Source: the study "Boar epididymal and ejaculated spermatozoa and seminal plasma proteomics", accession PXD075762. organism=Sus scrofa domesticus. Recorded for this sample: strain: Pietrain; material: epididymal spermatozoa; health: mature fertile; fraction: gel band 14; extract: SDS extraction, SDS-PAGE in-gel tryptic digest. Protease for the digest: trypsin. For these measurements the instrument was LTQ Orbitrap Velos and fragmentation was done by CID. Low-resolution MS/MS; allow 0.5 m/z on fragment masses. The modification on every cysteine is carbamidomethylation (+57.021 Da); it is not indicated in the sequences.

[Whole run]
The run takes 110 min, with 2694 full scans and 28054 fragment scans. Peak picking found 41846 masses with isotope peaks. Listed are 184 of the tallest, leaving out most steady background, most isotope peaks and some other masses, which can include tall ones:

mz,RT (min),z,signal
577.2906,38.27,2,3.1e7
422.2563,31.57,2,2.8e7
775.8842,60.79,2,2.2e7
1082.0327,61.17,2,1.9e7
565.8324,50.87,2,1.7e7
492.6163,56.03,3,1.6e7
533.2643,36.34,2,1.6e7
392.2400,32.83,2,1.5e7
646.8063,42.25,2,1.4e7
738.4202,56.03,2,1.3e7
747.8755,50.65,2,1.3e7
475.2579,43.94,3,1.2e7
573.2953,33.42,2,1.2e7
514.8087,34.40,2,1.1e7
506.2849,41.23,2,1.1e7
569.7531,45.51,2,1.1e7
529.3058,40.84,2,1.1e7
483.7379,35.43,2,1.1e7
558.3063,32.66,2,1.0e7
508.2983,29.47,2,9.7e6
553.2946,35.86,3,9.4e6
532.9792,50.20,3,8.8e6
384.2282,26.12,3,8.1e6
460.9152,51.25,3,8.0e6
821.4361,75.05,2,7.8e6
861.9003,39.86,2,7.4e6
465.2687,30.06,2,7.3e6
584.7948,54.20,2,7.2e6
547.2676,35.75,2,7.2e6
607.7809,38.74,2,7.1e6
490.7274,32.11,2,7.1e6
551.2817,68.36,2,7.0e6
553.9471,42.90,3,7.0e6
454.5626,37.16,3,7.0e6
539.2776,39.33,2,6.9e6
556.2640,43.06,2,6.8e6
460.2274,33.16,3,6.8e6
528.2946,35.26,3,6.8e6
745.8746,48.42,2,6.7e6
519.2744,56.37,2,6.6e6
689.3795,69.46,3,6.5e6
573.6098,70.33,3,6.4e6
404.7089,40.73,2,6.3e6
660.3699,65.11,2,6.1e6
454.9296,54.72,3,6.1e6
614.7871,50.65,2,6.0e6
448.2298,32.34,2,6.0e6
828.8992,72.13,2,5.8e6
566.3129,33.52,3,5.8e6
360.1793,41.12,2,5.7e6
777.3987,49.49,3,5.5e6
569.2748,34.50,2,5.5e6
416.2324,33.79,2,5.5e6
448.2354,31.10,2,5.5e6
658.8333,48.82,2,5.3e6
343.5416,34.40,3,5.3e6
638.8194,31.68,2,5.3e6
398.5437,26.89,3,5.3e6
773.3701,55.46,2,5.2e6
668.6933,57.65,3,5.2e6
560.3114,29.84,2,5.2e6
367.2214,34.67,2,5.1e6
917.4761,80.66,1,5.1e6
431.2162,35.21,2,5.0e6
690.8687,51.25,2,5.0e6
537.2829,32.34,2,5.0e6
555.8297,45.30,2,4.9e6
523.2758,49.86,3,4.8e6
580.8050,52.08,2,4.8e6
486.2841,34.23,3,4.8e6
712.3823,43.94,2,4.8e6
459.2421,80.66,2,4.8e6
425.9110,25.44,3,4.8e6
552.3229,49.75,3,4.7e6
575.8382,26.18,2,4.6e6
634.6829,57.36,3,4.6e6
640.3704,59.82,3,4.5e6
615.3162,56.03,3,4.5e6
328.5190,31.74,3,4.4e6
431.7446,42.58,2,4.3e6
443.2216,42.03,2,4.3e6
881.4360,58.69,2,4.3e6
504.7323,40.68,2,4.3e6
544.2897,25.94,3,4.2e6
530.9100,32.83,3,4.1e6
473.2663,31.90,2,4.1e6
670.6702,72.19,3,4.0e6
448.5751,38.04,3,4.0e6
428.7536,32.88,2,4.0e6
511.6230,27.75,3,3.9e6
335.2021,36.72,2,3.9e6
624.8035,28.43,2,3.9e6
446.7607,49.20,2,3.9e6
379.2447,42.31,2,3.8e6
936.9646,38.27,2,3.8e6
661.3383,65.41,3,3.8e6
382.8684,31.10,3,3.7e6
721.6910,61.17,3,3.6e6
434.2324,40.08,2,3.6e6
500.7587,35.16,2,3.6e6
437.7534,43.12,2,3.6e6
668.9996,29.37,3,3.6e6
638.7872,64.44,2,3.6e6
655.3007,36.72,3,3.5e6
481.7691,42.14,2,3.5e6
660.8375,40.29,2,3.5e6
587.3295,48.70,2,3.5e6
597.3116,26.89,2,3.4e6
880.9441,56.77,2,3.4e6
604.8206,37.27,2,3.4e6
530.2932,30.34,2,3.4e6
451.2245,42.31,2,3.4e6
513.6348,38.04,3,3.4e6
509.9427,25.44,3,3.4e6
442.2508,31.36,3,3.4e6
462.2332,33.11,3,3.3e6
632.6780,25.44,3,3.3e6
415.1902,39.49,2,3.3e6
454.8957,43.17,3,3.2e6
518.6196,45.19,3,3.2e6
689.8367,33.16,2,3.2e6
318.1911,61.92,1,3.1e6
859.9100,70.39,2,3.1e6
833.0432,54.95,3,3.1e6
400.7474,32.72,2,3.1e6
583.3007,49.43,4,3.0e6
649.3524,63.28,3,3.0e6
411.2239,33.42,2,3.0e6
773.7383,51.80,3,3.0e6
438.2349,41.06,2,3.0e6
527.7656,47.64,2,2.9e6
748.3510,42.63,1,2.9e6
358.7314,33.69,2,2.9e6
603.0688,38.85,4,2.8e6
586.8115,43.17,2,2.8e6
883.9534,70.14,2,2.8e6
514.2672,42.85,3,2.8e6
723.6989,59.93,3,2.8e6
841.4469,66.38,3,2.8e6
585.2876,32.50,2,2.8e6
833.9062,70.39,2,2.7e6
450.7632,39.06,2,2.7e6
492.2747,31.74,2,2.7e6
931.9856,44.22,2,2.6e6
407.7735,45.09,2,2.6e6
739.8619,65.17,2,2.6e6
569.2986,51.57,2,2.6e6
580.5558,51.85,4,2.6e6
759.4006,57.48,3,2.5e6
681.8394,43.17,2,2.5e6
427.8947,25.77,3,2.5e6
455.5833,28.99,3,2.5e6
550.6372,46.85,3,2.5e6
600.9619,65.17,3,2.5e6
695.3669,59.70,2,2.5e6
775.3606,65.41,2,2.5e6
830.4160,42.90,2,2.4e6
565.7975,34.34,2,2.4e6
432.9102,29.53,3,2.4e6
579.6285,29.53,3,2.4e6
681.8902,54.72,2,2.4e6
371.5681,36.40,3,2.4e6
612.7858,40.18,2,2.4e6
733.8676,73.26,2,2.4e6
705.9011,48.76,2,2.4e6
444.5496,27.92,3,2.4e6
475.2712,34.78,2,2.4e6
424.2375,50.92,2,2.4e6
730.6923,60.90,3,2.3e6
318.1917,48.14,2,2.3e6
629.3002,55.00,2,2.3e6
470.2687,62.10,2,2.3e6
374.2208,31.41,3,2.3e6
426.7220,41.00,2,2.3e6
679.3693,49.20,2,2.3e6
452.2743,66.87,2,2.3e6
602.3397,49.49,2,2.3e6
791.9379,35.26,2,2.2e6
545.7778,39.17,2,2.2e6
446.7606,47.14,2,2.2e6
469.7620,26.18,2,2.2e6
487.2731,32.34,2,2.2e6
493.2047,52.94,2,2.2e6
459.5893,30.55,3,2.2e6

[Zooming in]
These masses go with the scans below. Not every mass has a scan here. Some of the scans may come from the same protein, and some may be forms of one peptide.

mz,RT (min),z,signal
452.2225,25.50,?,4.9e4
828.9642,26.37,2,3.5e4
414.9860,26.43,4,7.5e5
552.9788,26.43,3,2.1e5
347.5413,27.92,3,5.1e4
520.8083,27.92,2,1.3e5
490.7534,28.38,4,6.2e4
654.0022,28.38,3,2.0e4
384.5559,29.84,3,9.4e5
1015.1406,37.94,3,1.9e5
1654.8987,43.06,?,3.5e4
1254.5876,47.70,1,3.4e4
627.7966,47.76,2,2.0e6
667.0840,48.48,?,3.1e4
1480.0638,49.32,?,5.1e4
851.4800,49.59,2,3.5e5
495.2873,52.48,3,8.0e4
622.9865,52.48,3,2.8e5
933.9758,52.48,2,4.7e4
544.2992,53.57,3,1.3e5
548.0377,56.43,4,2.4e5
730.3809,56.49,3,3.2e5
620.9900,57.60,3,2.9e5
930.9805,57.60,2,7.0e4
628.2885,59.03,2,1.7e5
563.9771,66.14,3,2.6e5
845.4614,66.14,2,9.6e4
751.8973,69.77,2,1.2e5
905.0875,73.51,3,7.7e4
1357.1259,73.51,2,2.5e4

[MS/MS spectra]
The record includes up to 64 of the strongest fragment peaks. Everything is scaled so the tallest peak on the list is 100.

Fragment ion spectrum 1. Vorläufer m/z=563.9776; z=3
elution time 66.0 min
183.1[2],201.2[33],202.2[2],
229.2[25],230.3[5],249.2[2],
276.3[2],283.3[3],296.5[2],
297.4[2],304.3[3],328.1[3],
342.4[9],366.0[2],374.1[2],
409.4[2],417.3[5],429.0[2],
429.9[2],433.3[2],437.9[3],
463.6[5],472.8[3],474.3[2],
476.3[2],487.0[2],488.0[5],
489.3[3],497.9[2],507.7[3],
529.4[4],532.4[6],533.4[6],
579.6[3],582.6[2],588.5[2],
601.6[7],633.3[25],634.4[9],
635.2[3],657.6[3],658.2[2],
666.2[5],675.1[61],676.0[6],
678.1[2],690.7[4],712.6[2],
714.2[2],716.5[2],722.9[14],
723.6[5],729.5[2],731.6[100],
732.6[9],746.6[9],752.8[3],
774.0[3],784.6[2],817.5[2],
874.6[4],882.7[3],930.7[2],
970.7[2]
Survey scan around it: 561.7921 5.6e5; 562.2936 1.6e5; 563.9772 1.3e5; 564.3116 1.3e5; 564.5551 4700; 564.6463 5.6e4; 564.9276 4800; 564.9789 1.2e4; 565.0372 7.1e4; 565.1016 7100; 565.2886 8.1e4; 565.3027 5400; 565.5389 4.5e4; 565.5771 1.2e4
Matches:
  DLLFKAQQLTDLER: secure, 99%
Peaks accounted for:
  201.2 a2
  229.2 b2
  304.3 y2
  342.4 b3
  417.3 y3
  437.9 y7²⁺
  472.8 b8²⁺
  489.3 b4
  529.4 b9²⁺
  532.4 y4
  601.6 y10²⁺
  633.3 y5
  634.4 y5 M+1
  675.1 y11²⁺
  722.9 y12-NH3²⁺ or y12-H2O²⁺
  731.6 y12²⁺
  746.6 y6
  874.6 y7

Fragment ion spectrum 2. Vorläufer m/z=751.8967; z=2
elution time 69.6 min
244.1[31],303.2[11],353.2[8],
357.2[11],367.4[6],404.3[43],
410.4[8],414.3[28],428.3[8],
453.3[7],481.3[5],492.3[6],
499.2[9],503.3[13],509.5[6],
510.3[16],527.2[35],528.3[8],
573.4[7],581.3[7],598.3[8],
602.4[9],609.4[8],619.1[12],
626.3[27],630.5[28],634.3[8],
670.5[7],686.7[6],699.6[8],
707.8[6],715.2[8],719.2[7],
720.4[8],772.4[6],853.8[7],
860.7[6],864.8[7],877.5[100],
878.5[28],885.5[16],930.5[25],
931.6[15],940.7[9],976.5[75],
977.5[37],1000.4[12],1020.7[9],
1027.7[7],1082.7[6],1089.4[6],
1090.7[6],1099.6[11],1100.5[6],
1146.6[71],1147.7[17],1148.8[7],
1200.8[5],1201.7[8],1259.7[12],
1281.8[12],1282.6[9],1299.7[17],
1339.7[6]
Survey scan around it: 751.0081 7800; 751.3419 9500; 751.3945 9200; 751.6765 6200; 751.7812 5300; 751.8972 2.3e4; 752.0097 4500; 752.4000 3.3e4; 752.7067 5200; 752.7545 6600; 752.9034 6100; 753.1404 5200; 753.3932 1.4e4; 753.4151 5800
Matches:
  DQIGLVENMVTVGK: secure, 99%
Peaks accounted for:
  244.1 b2
  303.2 y3
  357.2 b3
  404.3 y4
  414.3 b4
  499.2 a5
  503.3 y5
  510.3 b5-NH3
  527.2 b5
  528.3 b5 M+1
  598.3 a6
  609.4 b6-NH3
  626.3 b6
  630.5 y12²⁺
  634.3 y6
  877.5 y8
  878.5 y8 M+1
  976.5 y9
  977.5 y9 M+1
  1000.4 b9
  1082.7 b10-NH3
  1099.6 b10
  1100.5 b10 M+1
  1146.6 y11
  1147.7 y11 M+1
  1200.8 b11
  1259.7 y12
  1299.7 b12
  1339.7 b13-NH3

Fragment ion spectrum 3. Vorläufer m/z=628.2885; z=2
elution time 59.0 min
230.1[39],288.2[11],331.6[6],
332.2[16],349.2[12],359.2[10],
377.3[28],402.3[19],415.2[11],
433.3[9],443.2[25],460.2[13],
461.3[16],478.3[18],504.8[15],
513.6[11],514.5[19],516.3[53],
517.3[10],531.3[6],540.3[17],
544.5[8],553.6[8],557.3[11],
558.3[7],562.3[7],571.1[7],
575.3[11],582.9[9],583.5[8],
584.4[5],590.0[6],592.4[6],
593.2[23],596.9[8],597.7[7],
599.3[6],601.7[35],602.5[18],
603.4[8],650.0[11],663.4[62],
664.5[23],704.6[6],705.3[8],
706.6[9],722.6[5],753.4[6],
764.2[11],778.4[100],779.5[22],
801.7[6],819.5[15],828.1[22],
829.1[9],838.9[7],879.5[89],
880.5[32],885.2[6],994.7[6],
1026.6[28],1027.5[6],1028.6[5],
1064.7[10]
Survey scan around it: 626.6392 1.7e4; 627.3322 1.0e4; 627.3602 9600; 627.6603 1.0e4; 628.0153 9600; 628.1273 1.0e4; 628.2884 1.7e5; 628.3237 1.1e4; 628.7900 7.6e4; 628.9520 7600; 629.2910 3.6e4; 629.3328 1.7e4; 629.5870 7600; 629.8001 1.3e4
Matches:
  N(+0.98)NFTDFNNIR: favoured, 70%
  NN(+0.98)FTDFNNIR: outside chance, 30%
These differ only in where the modification sits.
Peaks accounted for (top candidate):
  230.1 b2
  288.2 y2
  332.2 y5²⁺
  349.2 a3
  359.2 b3-H2O
  377.3 b3
  402.3 y3
  460.2 b4-H2O
  461.3 b4-NH3
  478.3 b4
  516.3 y4
  517.3 y4 M+1
  575.3 b5-H2O
  593.2 b5
  663.4 y5
  664.5 y5 M+1
  778.4 y6
  779.5 y6 M+1
  879.5 y7
  880.5 y7 M+1
  1026.6 y8
  1027.5 y8 M+1

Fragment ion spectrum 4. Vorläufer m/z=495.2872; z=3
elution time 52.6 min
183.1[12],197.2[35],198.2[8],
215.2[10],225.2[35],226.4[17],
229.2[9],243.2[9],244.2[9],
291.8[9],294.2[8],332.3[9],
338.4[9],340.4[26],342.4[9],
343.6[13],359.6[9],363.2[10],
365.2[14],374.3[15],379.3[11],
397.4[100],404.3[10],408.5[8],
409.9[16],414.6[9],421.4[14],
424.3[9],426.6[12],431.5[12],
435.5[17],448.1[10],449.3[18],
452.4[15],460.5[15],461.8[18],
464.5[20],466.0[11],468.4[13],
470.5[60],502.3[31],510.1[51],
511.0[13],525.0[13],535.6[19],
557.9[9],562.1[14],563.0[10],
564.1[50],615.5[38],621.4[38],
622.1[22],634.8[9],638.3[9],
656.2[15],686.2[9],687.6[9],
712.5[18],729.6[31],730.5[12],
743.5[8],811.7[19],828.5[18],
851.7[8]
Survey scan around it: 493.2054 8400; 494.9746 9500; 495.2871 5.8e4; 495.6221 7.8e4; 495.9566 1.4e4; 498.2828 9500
Matches:
  ELDGIKVNLQNLK: secure, 99%
Peaks accounted for:
  215.2 a2
  225.2 b2-H2O
  243.2 b2
  365.2 y6²⁺
  374.3 y3
  435.5 b8²⁺
  502.3 y4
  535.6 y9²⁺
  564.1 y10²⁺
  615.5 y5
  621.4 y11²⁺
  729.6 y6
  730.5 y6 M+1
  828.5 y7

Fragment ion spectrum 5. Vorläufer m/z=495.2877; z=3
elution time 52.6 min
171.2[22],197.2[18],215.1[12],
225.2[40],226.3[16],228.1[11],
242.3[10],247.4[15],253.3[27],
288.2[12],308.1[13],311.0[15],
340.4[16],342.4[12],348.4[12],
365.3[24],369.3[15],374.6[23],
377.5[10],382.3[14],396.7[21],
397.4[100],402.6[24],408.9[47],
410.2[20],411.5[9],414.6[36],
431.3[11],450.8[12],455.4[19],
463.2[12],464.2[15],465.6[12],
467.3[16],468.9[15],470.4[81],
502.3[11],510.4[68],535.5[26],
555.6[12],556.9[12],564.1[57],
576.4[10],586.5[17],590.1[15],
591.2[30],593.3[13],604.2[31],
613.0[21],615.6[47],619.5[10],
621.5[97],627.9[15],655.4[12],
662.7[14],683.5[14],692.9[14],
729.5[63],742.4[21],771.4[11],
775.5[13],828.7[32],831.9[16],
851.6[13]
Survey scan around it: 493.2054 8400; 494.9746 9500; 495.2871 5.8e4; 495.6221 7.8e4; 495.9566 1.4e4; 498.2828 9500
Same precursor as scan 4 and at about the same time. Recurring here: that scan's y4, y5, y6, y6²⁺, y7, y9²⁺, y10²⁺ and y11²⁺.
Matches:
  ELDGIKVNLQNLK: secure, 99%
Peaks accounted for:
  225.2 b2-H2O
  340.4 b3-H2O
  365.3 y6²⁺
  397.4 b4-H2O
  502.3 y4
  510.4 b5-H2O
  535.5 y9²⁺
  564.1 y10²⁺
  604.2 b11-H2O²⁺
  615.6 y5
  621.5 y11²⁺
  729.5 y6
  828.7 y7

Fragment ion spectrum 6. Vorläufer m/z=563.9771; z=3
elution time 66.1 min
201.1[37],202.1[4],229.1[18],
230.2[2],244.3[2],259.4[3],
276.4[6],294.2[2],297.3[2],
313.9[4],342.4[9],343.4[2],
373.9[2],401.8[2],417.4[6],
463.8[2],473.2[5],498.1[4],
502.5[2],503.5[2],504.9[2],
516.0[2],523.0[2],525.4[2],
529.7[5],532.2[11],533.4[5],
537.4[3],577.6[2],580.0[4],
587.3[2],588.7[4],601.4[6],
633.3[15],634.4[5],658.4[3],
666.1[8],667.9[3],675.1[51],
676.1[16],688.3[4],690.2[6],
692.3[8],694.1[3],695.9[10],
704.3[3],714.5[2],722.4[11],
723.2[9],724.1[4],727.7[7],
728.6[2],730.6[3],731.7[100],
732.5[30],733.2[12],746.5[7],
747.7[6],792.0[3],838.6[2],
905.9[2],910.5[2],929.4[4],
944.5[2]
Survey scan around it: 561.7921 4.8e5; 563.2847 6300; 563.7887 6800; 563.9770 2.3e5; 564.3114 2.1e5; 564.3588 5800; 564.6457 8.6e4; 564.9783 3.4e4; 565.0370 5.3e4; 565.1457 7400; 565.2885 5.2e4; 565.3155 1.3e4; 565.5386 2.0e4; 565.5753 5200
Same precursor as scan 1 and at about the same time. The peaks in common include that scan's b3, y3, y4, y5, y6, y10²⁺, y11²⁺ and y12²⁺.
Matches:
  DLLFKAQQLTDLER: secure, 99%
Peaks accounted for:
  201.1 a2
  229.1 b2
  342.4 b3
  417.4 y3
  532.2 y4
  533.4 y4 M+1
  537.4 y9²⁺
  580.0 b10²⁺
  601.4 y10²⁺
  633.3 y5
  634.4 y5 M+1
  675.1 y11²⁺
  688.3 b6
  694.1 b12²⁺
  722.4 y12-H2O²⁺
  731.7 y12²⁺
  746.5 y6
  944.5 b8

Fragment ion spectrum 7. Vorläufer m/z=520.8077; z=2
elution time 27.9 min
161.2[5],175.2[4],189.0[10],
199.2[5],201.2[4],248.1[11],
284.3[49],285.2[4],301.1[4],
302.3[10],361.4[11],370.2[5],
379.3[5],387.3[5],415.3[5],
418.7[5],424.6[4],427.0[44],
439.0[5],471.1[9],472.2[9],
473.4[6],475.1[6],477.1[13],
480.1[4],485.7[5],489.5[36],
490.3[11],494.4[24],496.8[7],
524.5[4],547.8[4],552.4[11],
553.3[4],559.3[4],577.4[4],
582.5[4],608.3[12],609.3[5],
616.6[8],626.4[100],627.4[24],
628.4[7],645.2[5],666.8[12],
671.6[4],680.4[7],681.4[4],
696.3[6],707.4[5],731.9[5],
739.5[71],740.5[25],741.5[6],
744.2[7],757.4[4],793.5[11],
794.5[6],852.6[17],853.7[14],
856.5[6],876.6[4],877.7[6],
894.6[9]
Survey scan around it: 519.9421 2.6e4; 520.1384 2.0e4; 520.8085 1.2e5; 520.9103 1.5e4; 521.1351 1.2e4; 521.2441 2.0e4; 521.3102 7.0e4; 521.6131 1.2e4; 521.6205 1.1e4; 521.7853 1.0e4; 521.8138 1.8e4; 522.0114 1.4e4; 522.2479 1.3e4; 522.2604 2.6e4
Matches:
  STILHQLTK: secure, 99%
Peaks accounted for:
  161.2 a2
  248.1 y2
  284.3 b3-H2O
  302.3 b3
  361.4 y3
  370.2 y6²⁺
  415.3 b4
  427.0 y7²⁺
  489.5 y4
  490.3 y4 M+1
  552.4 b5
  553.3 b5 M+1
  626.4 y5
  627.4 y5 M+1
  680.4 b6
  739.5 y6
  740.5 y6 M+1
  793.5 b7
  794.5 b7 M+1
  852.6 y7
  876.6 b8-H2O
  894.6 b8

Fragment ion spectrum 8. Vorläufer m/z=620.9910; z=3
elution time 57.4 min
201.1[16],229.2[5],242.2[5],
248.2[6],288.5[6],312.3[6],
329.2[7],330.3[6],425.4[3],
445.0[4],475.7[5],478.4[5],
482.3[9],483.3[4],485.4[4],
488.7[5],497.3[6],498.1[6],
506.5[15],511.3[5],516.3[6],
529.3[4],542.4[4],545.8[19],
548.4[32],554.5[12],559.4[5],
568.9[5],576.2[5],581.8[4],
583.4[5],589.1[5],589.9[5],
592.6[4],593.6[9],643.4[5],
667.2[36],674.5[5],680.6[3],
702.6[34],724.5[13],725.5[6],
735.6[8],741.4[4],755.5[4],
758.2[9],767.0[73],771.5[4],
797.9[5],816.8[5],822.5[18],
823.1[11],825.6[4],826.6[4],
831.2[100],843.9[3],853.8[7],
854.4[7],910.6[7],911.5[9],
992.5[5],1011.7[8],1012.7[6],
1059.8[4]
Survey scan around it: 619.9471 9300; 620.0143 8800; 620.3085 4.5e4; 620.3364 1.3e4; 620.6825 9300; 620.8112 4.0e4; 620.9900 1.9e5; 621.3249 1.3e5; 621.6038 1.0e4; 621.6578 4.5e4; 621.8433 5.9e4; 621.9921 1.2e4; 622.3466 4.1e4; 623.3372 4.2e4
Matches:
  SLQEALENQLKETTEK: secure, 99%
Peaks accounted for:
  201.1 b2
  329.2 b3
  478.4 y4
  511.3 b5-H2O
  529.3 b5
  545.8 y9²⁺
  548.4 y14-H2O³⁺
  554.5 y14³⁺
  667.2 y11²⁺
  702.6 y12²⁺
  735.6 y6
  758.2 y13-H2O²⁺
  767.0 y13²⁺
  771.5 b7
  831.2 y14²⁺

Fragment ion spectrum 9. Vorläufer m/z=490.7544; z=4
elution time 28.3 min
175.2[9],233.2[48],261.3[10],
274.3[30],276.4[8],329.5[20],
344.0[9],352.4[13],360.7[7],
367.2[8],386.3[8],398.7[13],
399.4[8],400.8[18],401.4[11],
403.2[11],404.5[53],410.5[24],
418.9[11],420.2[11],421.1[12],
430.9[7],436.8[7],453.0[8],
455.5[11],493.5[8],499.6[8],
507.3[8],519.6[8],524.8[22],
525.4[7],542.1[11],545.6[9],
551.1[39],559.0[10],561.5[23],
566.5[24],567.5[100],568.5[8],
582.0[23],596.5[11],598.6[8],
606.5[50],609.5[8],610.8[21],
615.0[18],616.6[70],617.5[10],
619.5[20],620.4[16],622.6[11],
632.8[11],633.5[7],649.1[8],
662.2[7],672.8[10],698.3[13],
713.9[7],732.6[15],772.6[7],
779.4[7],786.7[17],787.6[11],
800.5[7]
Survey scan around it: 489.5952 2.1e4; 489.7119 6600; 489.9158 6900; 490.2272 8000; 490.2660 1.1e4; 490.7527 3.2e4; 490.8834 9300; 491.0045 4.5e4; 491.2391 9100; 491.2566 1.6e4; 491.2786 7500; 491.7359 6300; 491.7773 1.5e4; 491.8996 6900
Matches:
  LFKEVDQDGKPHYEVR: secure, 99%
Peaks accounted for:
  175.2 y1
  233.2 a2
  261.3 b2
  274.3 y2
  352.4 y5²⁺
  386.3 y3-NH3
  403.2 y3
  430.9 b7²⁺
  493.5 y8²⁺
  551.1 y9²⁺
  566.5 y4
  567.5 y14³⁺
  615.0 y10²⁺
  616.6 y15³⁺
  672.8 y11²⁺
  698.3 b12²⁺
  732.6 b6
  786.7 y13²⁺
  800.5 y6

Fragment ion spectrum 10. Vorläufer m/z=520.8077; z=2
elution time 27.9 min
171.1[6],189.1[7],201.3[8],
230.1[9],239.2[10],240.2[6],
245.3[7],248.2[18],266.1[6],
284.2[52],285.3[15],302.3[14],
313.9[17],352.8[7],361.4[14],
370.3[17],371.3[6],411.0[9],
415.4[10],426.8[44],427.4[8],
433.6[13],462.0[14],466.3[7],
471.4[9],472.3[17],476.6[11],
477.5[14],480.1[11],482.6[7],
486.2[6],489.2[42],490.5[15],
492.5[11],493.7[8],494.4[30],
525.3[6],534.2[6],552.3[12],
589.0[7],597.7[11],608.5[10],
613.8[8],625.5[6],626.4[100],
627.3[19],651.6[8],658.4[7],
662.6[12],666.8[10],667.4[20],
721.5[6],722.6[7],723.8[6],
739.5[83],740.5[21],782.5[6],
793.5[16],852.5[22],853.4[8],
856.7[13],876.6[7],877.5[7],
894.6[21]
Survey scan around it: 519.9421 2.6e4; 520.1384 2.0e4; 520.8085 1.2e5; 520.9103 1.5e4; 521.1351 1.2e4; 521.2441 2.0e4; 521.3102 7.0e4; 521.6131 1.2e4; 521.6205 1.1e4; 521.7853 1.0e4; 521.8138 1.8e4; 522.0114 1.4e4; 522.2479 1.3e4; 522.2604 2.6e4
The same precursor as scan 7 and at about the same time. Recurring here: scan 7's y2, y3, y4, y5, y6, y6²⁺, y7 and y7²⁺.
Matches:
  STILHQLTK: secure, 99%
Peaks accounted for:
  171.1 b2-H2O
  189.1 b2
  245.3 y4²⁺
  248.2 y2
  284.2 b3-H2O
  302.3 b3
  313.9 y5²⁺
  361.4 y3
  370.3 y6²⁺
  415.4 b4
  426.8 y7²⁺
  472.3 y4-NH3
  477.5 y8²⁺
  489.2 y4
  534.2 b5-H2O
  552.3 b5
  626.4 y5
  627.3 y5 M+1
  721.5 y6-H2O
  739.5 y6
  740.5 y6 M+1
  793.5 b7
  852.5 y7
  853.4 y7 M+1
  876.6 b8-H2O
  877.5 b8-NH3
  894.6 b8

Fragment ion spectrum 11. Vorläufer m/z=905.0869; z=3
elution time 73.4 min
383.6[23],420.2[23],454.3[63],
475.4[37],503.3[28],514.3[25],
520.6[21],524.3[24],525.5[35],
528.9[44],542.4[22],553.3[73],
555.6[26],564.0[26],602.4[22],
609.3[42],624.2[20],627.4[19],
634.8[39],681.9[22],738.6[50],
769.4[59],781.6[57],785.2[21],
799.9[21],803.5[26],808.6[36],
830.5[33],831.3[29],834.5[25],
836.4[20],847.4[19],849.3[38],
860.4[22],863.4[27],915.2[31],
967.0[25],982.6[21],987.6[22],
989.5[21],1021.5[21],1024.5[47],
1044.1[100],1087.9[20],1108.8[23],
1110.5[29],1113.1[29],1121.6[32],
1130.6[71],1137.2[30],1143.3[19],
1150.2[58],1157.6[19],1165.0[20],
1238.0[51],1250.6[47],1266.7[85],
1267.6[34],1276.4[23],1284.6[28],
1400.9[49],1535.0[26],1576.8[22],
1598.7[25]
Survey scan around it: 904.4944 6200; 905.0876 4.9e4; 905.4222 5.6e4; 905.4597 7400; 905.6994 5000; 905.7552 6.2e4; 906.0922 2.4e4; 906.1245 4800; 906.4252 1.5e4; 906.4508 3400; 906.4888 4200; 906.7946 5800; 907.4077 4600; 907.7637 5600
Matches:
  IAGQQEPGTELLYCENEDLVCFK: probable, 90%
Peaks accounted for:
  454.3 y3
  553.3 y4
  627.4 b6
  781.6 y6 or b8
  967.0 y15²⁺ or b17²⁺
  1024.5 y8
  1044.1 y17²⁺
  1108.8 y18²⁺
  1121.6 b20-H2O²⁺
  1130.6 b20²⁺
  1238.0 b12
  1400.9 b13

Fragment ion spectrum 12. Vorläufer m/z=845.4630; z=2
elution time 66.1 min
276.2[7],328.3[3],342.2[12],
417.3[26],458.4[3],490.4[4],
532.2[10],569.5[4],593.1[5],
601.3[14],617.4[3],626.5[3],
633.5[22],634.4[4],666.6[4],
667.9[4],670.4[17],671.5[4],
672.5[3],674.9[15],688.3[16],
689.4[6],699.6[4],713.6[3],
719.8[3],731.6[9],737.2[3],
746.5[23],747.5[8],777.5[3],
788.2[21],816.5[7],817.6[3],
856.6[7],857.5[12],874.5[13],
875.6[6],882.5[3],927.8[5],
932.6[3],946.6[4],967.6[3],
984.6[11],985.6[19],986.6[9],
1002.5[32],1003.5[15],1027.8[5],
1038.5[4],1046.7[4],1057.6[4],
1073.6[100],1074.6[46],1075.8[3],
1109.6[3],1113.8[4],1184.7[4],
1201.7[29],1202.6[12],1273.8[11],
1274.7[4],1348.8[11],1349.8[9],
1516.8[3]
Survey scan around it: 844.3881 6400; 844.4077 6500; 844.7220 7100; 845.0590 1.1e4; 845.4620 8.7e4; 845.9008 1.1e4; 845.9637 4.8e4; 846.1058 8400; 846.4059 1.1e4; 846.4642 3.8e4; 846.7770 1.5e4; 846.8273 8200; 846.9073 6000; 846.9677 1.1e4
Same neutral mass as scan 1, at another charge and at about the same time. Shared peaks include that scan's y3, y4, y5, y6, y7, y10²⁺, y11²⁺ and y12²⁺.
Matches:
  DLLFKAQQLTDLER: secure, 99%
Peaks accounted for:
  342.2 b3
  417.3 y3
  532.2 y4
  601.3 y10²⁺
  617.4 b5
  633.5 y5
  634.4 y5 M+1
  670.4 b6-H2O
  674.9 y11²⁺
  688.3 b6
  689.4 b6 M+1
  731.6 y12²⁺
  746.5 y6
  747.5 y6 M+1
  788.2 y13²⁺
  816.5 b7
  817.6 b7 M+1
  857.5 y7-NH3
  874.5 y7
  875.6 y7 M+1
  985.6 y8-NH3
  986.6 y8-NH3 M+1
  1002.5 y8
  1003.5 y8 M+1
  1057.6 b9
  1073.6 y9
  1074.6 y9 M+1
  1184.7 y10-NH3
  1201.7 y10
  1202.6 y10 M+1
  1273.8 b11
  1274.7 b11 M+1
  1348.8 y11
  1349.8 y11 M+1

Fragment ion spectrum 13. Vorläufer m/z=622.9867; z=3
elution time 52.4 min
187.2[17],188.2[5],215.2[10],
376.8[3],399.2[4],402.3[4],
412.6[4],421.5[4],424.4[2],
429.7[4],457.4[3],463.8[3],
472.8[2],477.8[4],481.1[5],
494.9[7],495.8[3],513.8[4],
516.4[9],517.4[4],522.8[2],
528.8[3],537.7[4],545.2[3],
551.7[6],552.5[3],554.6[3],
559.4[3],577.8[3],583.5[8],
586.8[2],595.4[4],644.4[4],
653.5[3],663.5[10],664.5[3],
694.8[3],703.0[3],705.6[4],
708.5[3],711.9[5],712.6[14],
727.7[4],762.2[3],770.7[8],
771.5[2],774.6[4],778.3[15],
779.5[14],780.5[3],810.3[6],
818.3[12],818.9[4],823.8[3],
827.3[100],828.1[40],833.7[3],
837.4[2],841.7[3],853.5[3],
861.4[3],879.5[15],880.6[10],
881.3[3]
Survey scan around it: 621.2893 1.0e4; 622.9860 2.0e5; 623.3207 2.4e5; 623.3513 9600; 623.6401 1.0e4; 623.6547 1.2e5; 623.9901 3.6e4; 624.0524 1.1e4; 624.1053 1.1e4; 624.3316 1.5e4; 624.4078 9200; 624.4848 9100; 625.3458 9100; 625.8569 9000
Matches:
  TILERNNFTDFNNIR: secure, 99%
Peaks accounted for:
  187.2 a2
  215.2 b2
  402.3 y3
  494.9 b8²⁺
  513.8 y8²⁺
  516.4 y4
  517.4 y4 M+1
  595.4 b5-H2O
  663.5 y5
  664.5 y5 M+1
  770.7 y12²⁺
  778.3 y6
  827.3 y13²⁺
  879.5 y7
  880.6 y7 M+1

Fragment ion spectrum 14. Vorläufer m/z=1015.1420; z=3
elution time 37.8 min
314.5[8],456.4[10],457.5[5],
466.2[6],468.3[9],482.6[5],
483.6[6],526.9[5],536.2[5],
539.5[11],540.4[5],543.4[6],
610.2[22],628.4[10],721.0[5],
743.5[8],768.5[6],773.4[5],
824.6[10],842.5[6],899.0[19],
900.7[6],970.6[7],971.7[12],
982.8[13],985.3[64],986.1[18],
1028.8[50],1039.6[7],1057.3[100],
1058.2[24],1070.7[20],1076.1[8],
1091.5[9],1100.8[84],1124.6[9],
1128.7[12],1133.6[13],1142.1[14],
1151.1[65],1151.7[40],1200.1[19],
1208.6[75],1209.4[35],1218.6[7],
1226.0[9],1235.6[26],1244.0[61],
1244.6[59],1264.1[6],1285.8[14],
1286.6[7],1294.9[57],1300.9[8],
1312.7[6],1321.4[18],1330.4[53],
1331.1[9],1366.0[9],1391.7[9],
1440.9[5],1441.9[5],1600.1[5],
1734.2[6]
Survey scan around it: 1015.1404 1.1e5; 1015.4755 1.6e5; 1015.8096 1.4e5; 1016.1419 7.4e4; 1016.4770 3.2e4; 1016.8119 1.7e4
Matches:
  LEAAATADTSGSPAGTTTVAAESSEREGYSR: secure, 99%
Peaks accounted for:
  456.4 b5
  610.2 b7-H2O
  628.4 b7
  721.0 y13²⁺
  985.3 y19²⁺
  1028.8 y20²⁺
  1057.3 y21²⁺
  1070.7 y9
  1091.5 y22-H2O²⁺
  1100.8 y22²⁺
  1142.1 y23-H2O²⁺
  1151.1 y23²⁺
  1208.6 y24²⁺
  1244.0 y25²⁺
  1285.8 y26-H2O²⁺
  1294.9 y26²⁺
  1321.4 y27-H2O²⁺
  1330.4 y27²⁺
  1366.0 y28²⁺
  1391.7 b29²⁺
  1440.9 y13
  1441.9 y13 M+1

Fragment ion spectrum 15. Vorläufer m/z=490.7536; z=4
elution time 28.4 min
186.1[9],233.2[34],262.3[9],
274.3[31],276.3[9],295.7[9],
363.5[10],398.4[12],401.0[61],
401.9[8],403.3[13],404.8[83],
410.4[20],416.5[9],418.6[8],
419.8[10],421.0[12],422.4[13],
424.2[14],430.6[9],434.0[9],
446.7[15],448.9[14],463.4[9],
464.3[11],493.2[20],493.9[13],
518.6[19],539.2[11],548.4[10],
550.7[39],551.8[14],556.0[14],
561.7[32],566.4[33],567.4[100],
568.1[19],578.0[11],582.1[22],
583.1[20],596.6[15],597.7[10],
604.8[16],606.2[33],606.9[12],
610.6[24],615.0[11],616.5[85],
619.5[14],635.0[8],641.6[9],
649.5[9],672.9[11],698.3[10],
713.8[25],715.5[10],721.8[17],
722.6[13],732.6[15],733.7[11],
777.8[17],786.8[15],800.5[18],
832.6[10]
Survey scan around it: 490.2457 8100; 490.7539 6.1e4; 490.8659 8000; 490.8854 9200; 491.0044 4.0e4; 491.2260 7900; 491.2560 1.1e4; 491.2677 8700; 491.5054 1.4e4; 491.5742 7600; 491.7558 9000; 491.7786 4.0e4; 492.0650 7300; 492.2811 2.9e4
Same precursor as scan 9 and at about the same time. Recurring here: scan 9's y3, y4, y6, y9²⁺, y10²⁺, y13²⁺, y14³⁺ and y15³⁺.
Matches:
  LFKEVDQDGKPHYEVR: secure, 99%
Peaks accounted for:
  233.2 a2
  274.3 y2
  401.0 y6²⁺
  403.3 y3
  548.4 y4-H2O
  550.7 y9²⁺
  566.4 y4
  567.4 y14³⁺
  615.0 y10²⁺
  616.5 y15³⁺
  698.3 b12²⁺
  715.5 b6-NH3
  732.6 b6
  786.8 y13²⁺
  800.5 y6

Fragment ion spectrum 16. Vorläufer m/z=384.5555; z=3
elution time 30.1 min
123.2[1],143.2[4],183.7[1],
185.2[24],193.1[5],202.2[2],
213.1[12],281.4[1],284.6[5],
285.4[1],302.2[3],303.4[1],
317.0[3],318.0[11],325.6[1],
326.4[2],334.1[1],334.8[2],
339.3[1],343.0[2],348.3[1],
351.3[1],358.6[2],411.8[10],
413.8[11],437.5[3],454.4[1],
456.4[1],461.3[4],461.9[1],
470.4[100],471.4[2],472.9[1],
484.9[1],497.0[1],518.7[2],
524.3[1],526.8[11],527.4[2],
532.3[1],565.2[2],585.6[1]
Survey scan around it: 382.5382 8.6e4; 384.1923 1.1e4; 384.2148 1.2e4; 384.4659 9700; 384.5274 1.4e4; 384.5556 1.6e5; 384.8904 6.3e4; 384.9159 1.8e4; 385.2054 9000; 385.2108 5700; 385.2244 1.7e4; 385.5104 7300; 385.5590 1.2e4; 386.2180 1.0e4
Matches:
  VILGSKAAQQH: probable, 95%
Peaks accounted for:
  185.2 a2
  213.1 b2
  413.8 y8²⁺
  461.3 y9-H2O²⁺
  470.4 b5 or y9²⁺
  526.8 y10²⁺

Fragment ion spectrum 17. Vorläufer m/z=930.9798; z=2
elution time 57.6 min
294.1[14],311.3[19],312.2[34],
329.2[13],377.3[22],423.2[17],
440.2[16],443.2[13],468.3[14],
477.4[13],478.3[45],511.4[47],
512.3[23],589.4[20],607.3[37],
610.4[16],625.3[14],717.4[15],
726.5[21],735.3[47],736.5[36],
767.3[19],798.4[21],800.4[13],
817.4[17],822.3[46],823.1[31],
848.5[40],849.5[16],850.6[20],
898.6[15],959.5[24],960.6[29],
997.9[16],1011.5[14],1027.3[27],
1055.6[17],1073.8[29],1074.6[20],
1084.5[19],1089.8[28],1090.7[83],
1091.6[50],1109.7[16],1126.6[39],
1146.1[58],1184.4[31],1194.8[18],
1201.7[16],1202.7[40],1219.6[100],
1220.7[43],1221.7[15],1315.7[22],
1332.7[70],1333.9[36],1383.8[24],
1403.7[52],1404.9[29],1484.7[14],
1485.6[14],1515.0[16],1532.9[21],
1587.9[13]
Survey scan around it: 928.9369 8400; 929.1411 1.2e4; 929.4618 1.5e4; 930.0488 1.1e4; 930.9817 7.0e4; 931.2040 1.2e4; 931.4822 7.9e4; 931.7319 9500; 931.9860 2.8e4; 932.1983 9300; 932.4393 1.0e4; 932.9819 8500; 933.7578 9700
Same neutral mass as scan 8, in a different charge state and at about the same time. The peaks in common include scan 8's b3, y4 and y6.
Matches:
  SLQEALENQLKETTEK: secure, 99%
Peaks accounted for:
  311.3 b3-H2O
  312.2 b3-NH3
  329.2 b3
  377.3 y3
  440.2 b4-H2O
  478.3 y4
  511.4 b5-H2O
  607.3 y5
  610.4 y10²⁺
  625.3 b6-NH3
  717.4 y6-H2O
  735.3 y6
  848.5 y7
  849.5 y7 M+1
  959.5 y8-NH3
  1090.7 y9
  1091.6 y9 M+1
  1126.6 b10
  1201.7 y10-H2O
  1219.6 y10
  1220.7 y10 M+1
  1315.7 y11-NH3
  1332.7 y11
  1333.9 y11 M+1
  1383.8 b12
  1403.7 y12
  1404.9 y12 M+1
  1484.7 b13
  1485.6 b13 M+1
  1532.9 y13

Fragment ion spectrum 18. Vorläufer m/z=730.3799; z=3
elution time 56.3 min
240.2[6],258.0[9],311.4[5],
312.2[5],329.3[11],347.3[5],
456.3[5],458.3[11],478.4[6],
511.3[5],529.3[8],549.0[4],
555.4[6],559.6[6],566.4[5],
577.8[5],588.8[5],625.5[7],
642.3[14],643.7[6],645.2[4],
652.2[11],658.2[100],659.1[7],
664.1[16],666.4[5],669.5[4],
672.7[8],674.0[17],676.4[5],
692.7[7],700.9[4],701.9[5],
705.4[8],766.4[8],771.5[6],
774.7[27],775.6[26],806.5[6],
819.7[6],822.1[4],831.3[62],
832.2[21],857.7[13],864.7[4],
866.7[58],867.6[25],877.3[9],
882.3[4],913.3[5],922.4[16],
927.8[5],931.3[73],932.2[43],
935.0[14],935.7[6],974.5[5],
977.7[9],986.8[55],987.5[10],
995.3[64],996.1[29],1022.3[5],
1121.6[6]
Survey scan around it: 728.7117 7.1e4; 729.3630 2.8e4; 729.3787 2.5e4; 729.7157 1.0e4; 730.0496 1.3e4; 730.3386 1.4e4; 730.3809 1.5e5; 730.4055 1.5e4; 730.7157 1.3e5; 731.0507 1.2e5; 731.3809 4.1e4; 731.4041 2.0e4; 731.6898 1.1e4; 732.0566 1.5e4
Against scan 8, this peptide measures about 328.17 Da heavier. Recurring here: that scan's b3, b5 and b7. Shifted by that mass, divided by the ion's charge: that scan's y4 to 806.5 (y7 here), y11²⁺ to 831.3 (y14²⁺ here), y12²⁺ to 866.7 (y15²⁺ here), y13²⁺ to 931.3 (y16²⁺ here), y14²⁺ to 995.3 (y17²⁺ here).
Matches:
  SLQEALENQLKETTEKAEK: secure, 99%
Peaks accounted for:
  329.3 b3
  347.3 y3
  458.3 b4
  511.3 b5-H2O
  529.3 b5
  588.8 y10²⁺
  642.3 b6
  664.1 y17³⁺
  705.4 y6
  771.5 b7
  774.7 y13²⁺
  806.5 y7
  831.3 y14²⁺
  857.7 y15-H2O²⁺ or b15²⁺
  866.7 y15²⁺
  922.4 b16²⁺ or y16-H2O²⁺
  931.3 y16²⁺
  935.7 y8
  995.3 y17²⁺
  1022.3 b18²⁺

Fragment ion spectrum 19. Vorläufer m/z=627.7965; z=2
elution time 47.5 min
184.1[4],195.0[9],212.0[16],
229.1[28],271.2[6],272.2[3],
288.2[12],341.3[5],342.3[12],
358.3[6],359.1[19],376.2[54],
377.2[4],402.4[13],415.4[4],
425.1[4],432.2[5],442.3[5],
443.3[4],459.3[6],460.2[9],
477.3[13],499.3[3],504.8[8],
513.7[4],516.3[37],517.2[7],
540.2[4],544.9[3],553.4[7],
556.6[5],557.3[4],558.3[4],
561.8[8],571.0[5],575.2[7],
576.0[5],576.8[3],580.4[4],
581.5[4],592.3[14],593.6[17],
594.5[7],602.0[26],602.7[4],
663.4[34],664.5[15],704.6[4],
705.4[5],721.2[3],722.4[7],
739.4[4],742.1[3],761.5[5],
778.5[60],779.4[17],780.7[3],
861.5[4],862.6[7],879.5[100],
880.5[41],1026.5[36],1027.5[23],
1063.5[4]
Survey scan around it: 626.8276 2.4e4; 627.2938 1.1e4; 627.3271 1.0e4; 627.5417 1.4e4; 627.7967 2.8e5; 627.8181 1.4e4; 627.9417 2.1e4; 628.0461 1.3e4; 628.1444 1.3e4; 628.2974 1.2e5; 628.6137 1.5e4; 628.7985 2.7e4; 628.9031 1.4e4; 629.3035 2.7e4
Relative to scan 13, this peptide measures about 612.36 Da lighter. Shared peaks include that scan's y3, y4, y5, y6 and y7.
Matches:
  NNFTDFNNIR: secure, 99%
Peaks accounted for:
  212.0 b2-NH3
  229.1 b2
  271.2 y2-NH3
  288.2 y2
  358.3 b3-H2O
  359.1 b3-NH3
  376.2 b3
  377.2 b3 M+1
  402.4 y3
  459.3 b4-H2O
  460.2 b4-NH3
  477.3 b4
  499.3 y4-NH3
  516.3 y4
  517.2 y4 M+1
  575.2 b5-NH3
  592.3 b5
  663.4 y5
  664.5 y5 M+1
  722.4 b6-NH3
  739.4 b6
  761.5 y6-NH3
  778.5 y6
  779.4 y6 M+1
  861.5 y7-H2O
  879.5 y7
  880.5 y7 M+1
  1026.5 y8
  1027.5 y8 M+1
  1063.5 b9-NH3

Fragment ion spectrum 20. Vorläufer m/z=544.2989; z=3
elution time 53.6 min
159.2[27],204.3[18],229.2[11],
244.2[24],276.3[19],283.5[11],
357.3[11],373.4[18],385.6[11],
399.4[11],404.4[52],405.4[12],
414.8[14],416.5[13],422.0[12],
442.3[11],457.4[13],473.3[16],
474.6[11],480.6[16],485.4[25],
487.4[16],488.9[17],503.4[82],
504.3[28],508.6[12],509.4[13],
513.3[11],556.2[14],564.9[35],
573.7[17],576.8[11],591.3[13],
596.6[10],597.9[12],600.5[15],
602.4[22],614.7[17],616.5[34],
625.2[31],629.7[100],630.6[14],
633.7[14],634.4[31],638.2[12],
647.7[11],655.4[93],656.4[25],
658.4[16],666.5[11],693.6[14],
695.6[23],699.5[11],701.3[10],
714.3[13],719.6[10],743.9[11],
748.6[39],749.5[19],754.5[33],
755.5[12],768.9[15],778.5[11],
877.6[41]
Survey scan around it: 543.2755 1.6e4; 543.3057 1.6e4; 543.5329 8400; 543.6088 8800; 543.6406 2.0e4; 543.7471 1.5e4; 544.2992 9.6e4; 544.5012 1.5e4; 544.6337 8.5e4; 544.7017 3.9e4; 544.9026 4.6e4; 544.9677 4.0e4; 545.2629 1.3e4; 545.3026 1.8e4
Relative to scan 2, the neutral mass is about 128.10 Da heavier. The peaks in common include that scan's y4, y5, y6 and y8. Shifted by that mass: scan 2's b5 to 655.4 (b6 here), b6 to 754.5 (b7 here).
Matches:
  KDQIGLVENMVTVGK: secure, 99%
Peaks accounted for:
  204.3 y2
  244.2 b2
  404.4 y4
  405.4 y4 M+1
  442.3 b8²⁺
  457.4 a4
  485.4 b4 or y5-H2O
  488.9 y9²⁺
  503.4 y5
  504.3 y5 M+1
  564.9 b10²⁺
  634.4 y6
  655.4 b6
  656.4 b6 M+1
  748.6 y7
  749.5 y7 M+1
  754.5 b7
  755.5 b7 M+1
  877.6 y8

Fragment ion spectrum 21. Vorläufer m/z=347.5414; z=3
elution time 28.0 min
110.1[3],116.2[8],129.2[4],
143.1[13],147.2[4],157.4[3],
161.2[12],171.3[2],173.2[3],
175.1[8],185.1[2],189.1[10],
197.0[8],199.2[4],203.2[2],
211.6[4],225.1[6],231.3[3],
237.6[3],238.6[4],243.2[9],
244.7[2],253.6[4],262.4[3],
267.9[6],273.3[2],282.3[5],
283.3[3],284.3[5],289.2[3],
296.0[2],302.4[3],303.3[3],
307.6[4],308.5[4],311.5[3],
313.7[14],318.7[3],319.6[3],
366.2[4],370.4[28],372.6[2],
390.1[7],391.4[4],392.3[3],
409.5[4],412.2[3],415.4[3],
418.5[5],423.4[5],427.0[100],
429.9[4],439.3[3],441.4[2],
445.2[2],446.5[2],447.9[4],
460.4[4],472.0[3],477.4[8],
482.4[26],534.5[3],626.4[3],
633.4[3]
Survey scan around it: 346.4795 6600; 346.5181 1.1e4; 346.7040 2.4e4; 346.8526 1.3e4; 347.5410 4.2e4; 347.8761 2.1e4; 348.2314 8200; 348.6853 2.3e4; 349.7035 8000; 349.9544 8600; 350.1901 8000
Same neutral mass as scan 7, in a different charge state and at about the same time. The peaks in common include scan 7's y5, y6²⁺ and y7²⁺.
Matches:
  STILHQLTK: secure, 99%
Peaks accounted for:
  110.1 Imm-H
  147.2 y1
  161.2 a2
  189.1 b2
  313.7 y5²⁺
  370.4 y6²⁺
  427.0 y7²⁺
  477.4 y8²⁺
  626.4 y5

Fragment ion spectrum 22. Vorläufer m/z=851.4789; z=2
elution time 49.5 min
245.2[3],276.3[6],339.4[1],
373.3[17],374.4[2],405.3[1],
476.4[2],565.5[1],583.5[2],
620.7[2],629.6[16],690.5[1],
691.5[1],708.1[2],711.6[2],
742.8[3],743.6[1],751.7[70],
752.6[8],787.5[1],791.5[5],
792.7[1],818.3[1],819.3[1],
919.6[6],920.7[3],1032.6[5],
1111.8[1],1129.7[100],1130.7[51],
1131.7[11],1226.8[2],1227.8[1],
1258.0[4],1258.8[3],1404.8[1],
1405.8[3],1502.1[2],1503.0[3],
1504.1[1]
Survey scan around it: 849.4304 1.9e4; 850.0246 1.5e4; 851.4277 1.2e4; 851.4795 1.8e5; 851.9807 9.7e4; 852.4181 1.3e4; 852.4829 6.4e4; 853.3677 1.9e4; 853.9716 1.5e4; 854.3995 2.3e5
Matches:
  SIPFKPIQTTIAETR: secure, 99%
Peaks accounted for:
  276.3 y2
  405.3 y3
  476.4 y4
  620.7 y11-H2O²⁺
  629.6 y11²⁺
  690.5 y6
  742.8 y13-H2O²⁺
  751.7 y13²⁺
  791.5 y7
  792.7 y7 M+1
  919.6 y8
  920.7 y8 M+1
  1032.6 y9
  1111.8 y10-H2O
  1129.7 y10
  1130.7 y10 M+1
  1258.0 y11
  1258.8 y11 M+1
  1502.1 y13
  1503.0 y13 M+1

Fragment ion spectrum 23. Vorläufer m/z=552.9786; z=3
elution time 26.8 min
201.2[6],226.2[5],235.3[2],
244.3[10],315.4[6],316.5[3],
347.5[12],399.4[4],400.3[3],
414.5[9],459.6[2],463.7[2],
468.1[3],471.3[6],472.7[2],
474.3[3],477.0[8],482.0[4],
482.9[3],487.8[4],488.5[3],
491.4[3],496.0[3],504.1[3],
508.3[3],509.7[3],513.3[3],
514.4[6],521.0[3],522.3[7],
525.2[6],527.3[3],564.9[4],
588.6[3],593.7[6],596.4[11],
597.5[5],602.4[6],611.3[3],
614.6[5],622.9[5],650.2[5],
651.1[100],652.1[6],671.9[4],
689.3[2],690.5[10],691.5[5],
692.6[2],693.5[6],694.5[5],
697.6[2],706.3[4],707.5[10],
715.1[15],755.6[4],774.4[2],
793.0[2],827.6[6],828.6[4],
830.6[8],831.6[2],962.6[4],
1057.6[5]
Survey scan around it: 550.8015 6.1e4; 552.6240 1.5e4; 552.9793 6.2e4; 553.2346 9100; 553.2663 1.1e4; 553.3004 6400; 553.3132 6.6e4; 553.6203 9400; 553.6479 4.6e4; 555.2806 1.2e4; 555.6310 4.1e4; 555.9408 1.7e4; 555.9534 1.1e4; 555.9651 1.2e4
Matches:
  DIKPAAPHHYLVAPK: secure, 99%
Peaks accounted for:
  244.3 y2
  315.4 y3
  347.5 b7²⁺
  414.5 y4 or y7²⁺
  596.4 b6
  597.5 b6 M+1
  651.1 y12²⁺
  690.5 y6
  691.5 y6 M+1
  693.5 b7
  707.5 b13²⁺
  715.1 y13²⁺
  827.6 y7
  828.6 y7 M+1
  830.6 b8
  831.6 b8 M+1

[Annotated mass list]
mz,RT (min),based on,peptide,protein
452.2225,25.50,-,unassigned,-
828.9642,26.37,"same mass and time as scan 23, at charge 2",DIKPAAPHHYLVAPK,HINT3
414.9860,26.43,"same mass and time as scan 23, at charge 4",DIKPAAPHHYLVAPK,HINT3
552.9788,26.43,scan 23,DIKPAAPHHYLVAPK,HINT3
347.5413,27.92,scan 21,STILHQLTK,LUZP2
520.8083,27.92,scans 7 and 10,STILHQLTK,LUZP2
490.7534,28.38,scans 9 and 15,LFKEVDQDGKPHYEVR,Dipeptidyl peptidase 3 (A0A8D1RQQ5)
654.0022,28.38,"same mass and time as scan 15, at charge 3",LFKEVDQDGKPHYEVR,Dipeptidyl peptidase 3 (A0A8D1RQQ5)
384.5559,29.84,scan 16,VILGSKAAQQH,Dipeptidyl peptidase 3 (A0A8D1RQQ5)
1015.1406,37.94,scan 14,LEAAATADTSGSPAGTTTVAAESSEREGYSR,HINT3
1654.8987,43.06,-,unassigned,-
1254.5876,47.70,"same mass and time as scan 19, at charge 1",NNFTDFNNIR,HINT3
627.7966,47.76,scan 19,NNFTDFNNIR,HINT3
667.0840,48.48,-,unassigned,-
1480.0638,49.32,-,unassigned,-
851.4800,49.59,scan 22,SIPFKPIQTTIAETR,LUZP2
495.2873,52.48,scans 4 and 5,ELDGIKVNLQNLK,LUZP2
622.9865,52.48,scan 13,TILERNNFTDFNNIR,HINT3
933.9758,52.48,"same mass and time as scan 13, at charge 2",TILERNNFTDFNNIR,HINT3
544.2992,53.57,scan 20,KDQIGLVENMVTVGK,HINT3
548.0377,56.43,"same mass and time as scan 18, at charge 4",SLQEALENQLKETTEKAEK,LUZP2
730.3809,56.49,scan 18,SLQEALENQLKETTEKAEK,LUZP2
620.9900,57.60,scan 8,SLQEALENQLKETTEK,LUZP2
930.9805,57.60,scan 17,SLQEALENQLKETTEK,LUZP2
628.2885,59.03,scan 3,N(+0.98)NFTDFNNIR (site uncertain),HINT3
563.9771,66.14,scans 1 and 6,DLLFKAQQLTDLER,LUZP2
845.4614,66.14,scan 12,DLLFKAQQLTDLER,LUZP2
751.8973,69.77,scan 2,DQIGLVENMVTVGK,HINT3
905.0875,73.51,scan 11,IAGQQEPGTELLYCENEDLVCFK,HINT3
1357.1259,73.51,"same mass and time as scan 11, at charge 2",IAGQQEPGTELLYCENEDLVCFK,HINT3

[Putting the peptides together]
- Scans 1, 4, 5, 6, 7, 8, 10, 12, 17, 18, 21 and 22: 6 peptides of Leucine zipper protein 2 (LUZP2, A0A8D0WZU1). These scans cover residues 39-47, 51-63, 89-107, 170-183 and 237-251 of its 344 residues.
- Scans 2, 3, 11, 13, 14, 19, 20 and 23: 7 peptides of Adenosine 5'-monophosphoramidase HINT3 (HINT3, A0A8D0JUM2). These scans cover residues 16-46, 53-90 and 101-130 of its 182 residues.
- Scans 9, 15 and 16: 2 peptides of Dipeptidyl peptidase 3 (A0A8D1RQQ5). These scans cover residues 146-156 and 220-235 of its 758 residues.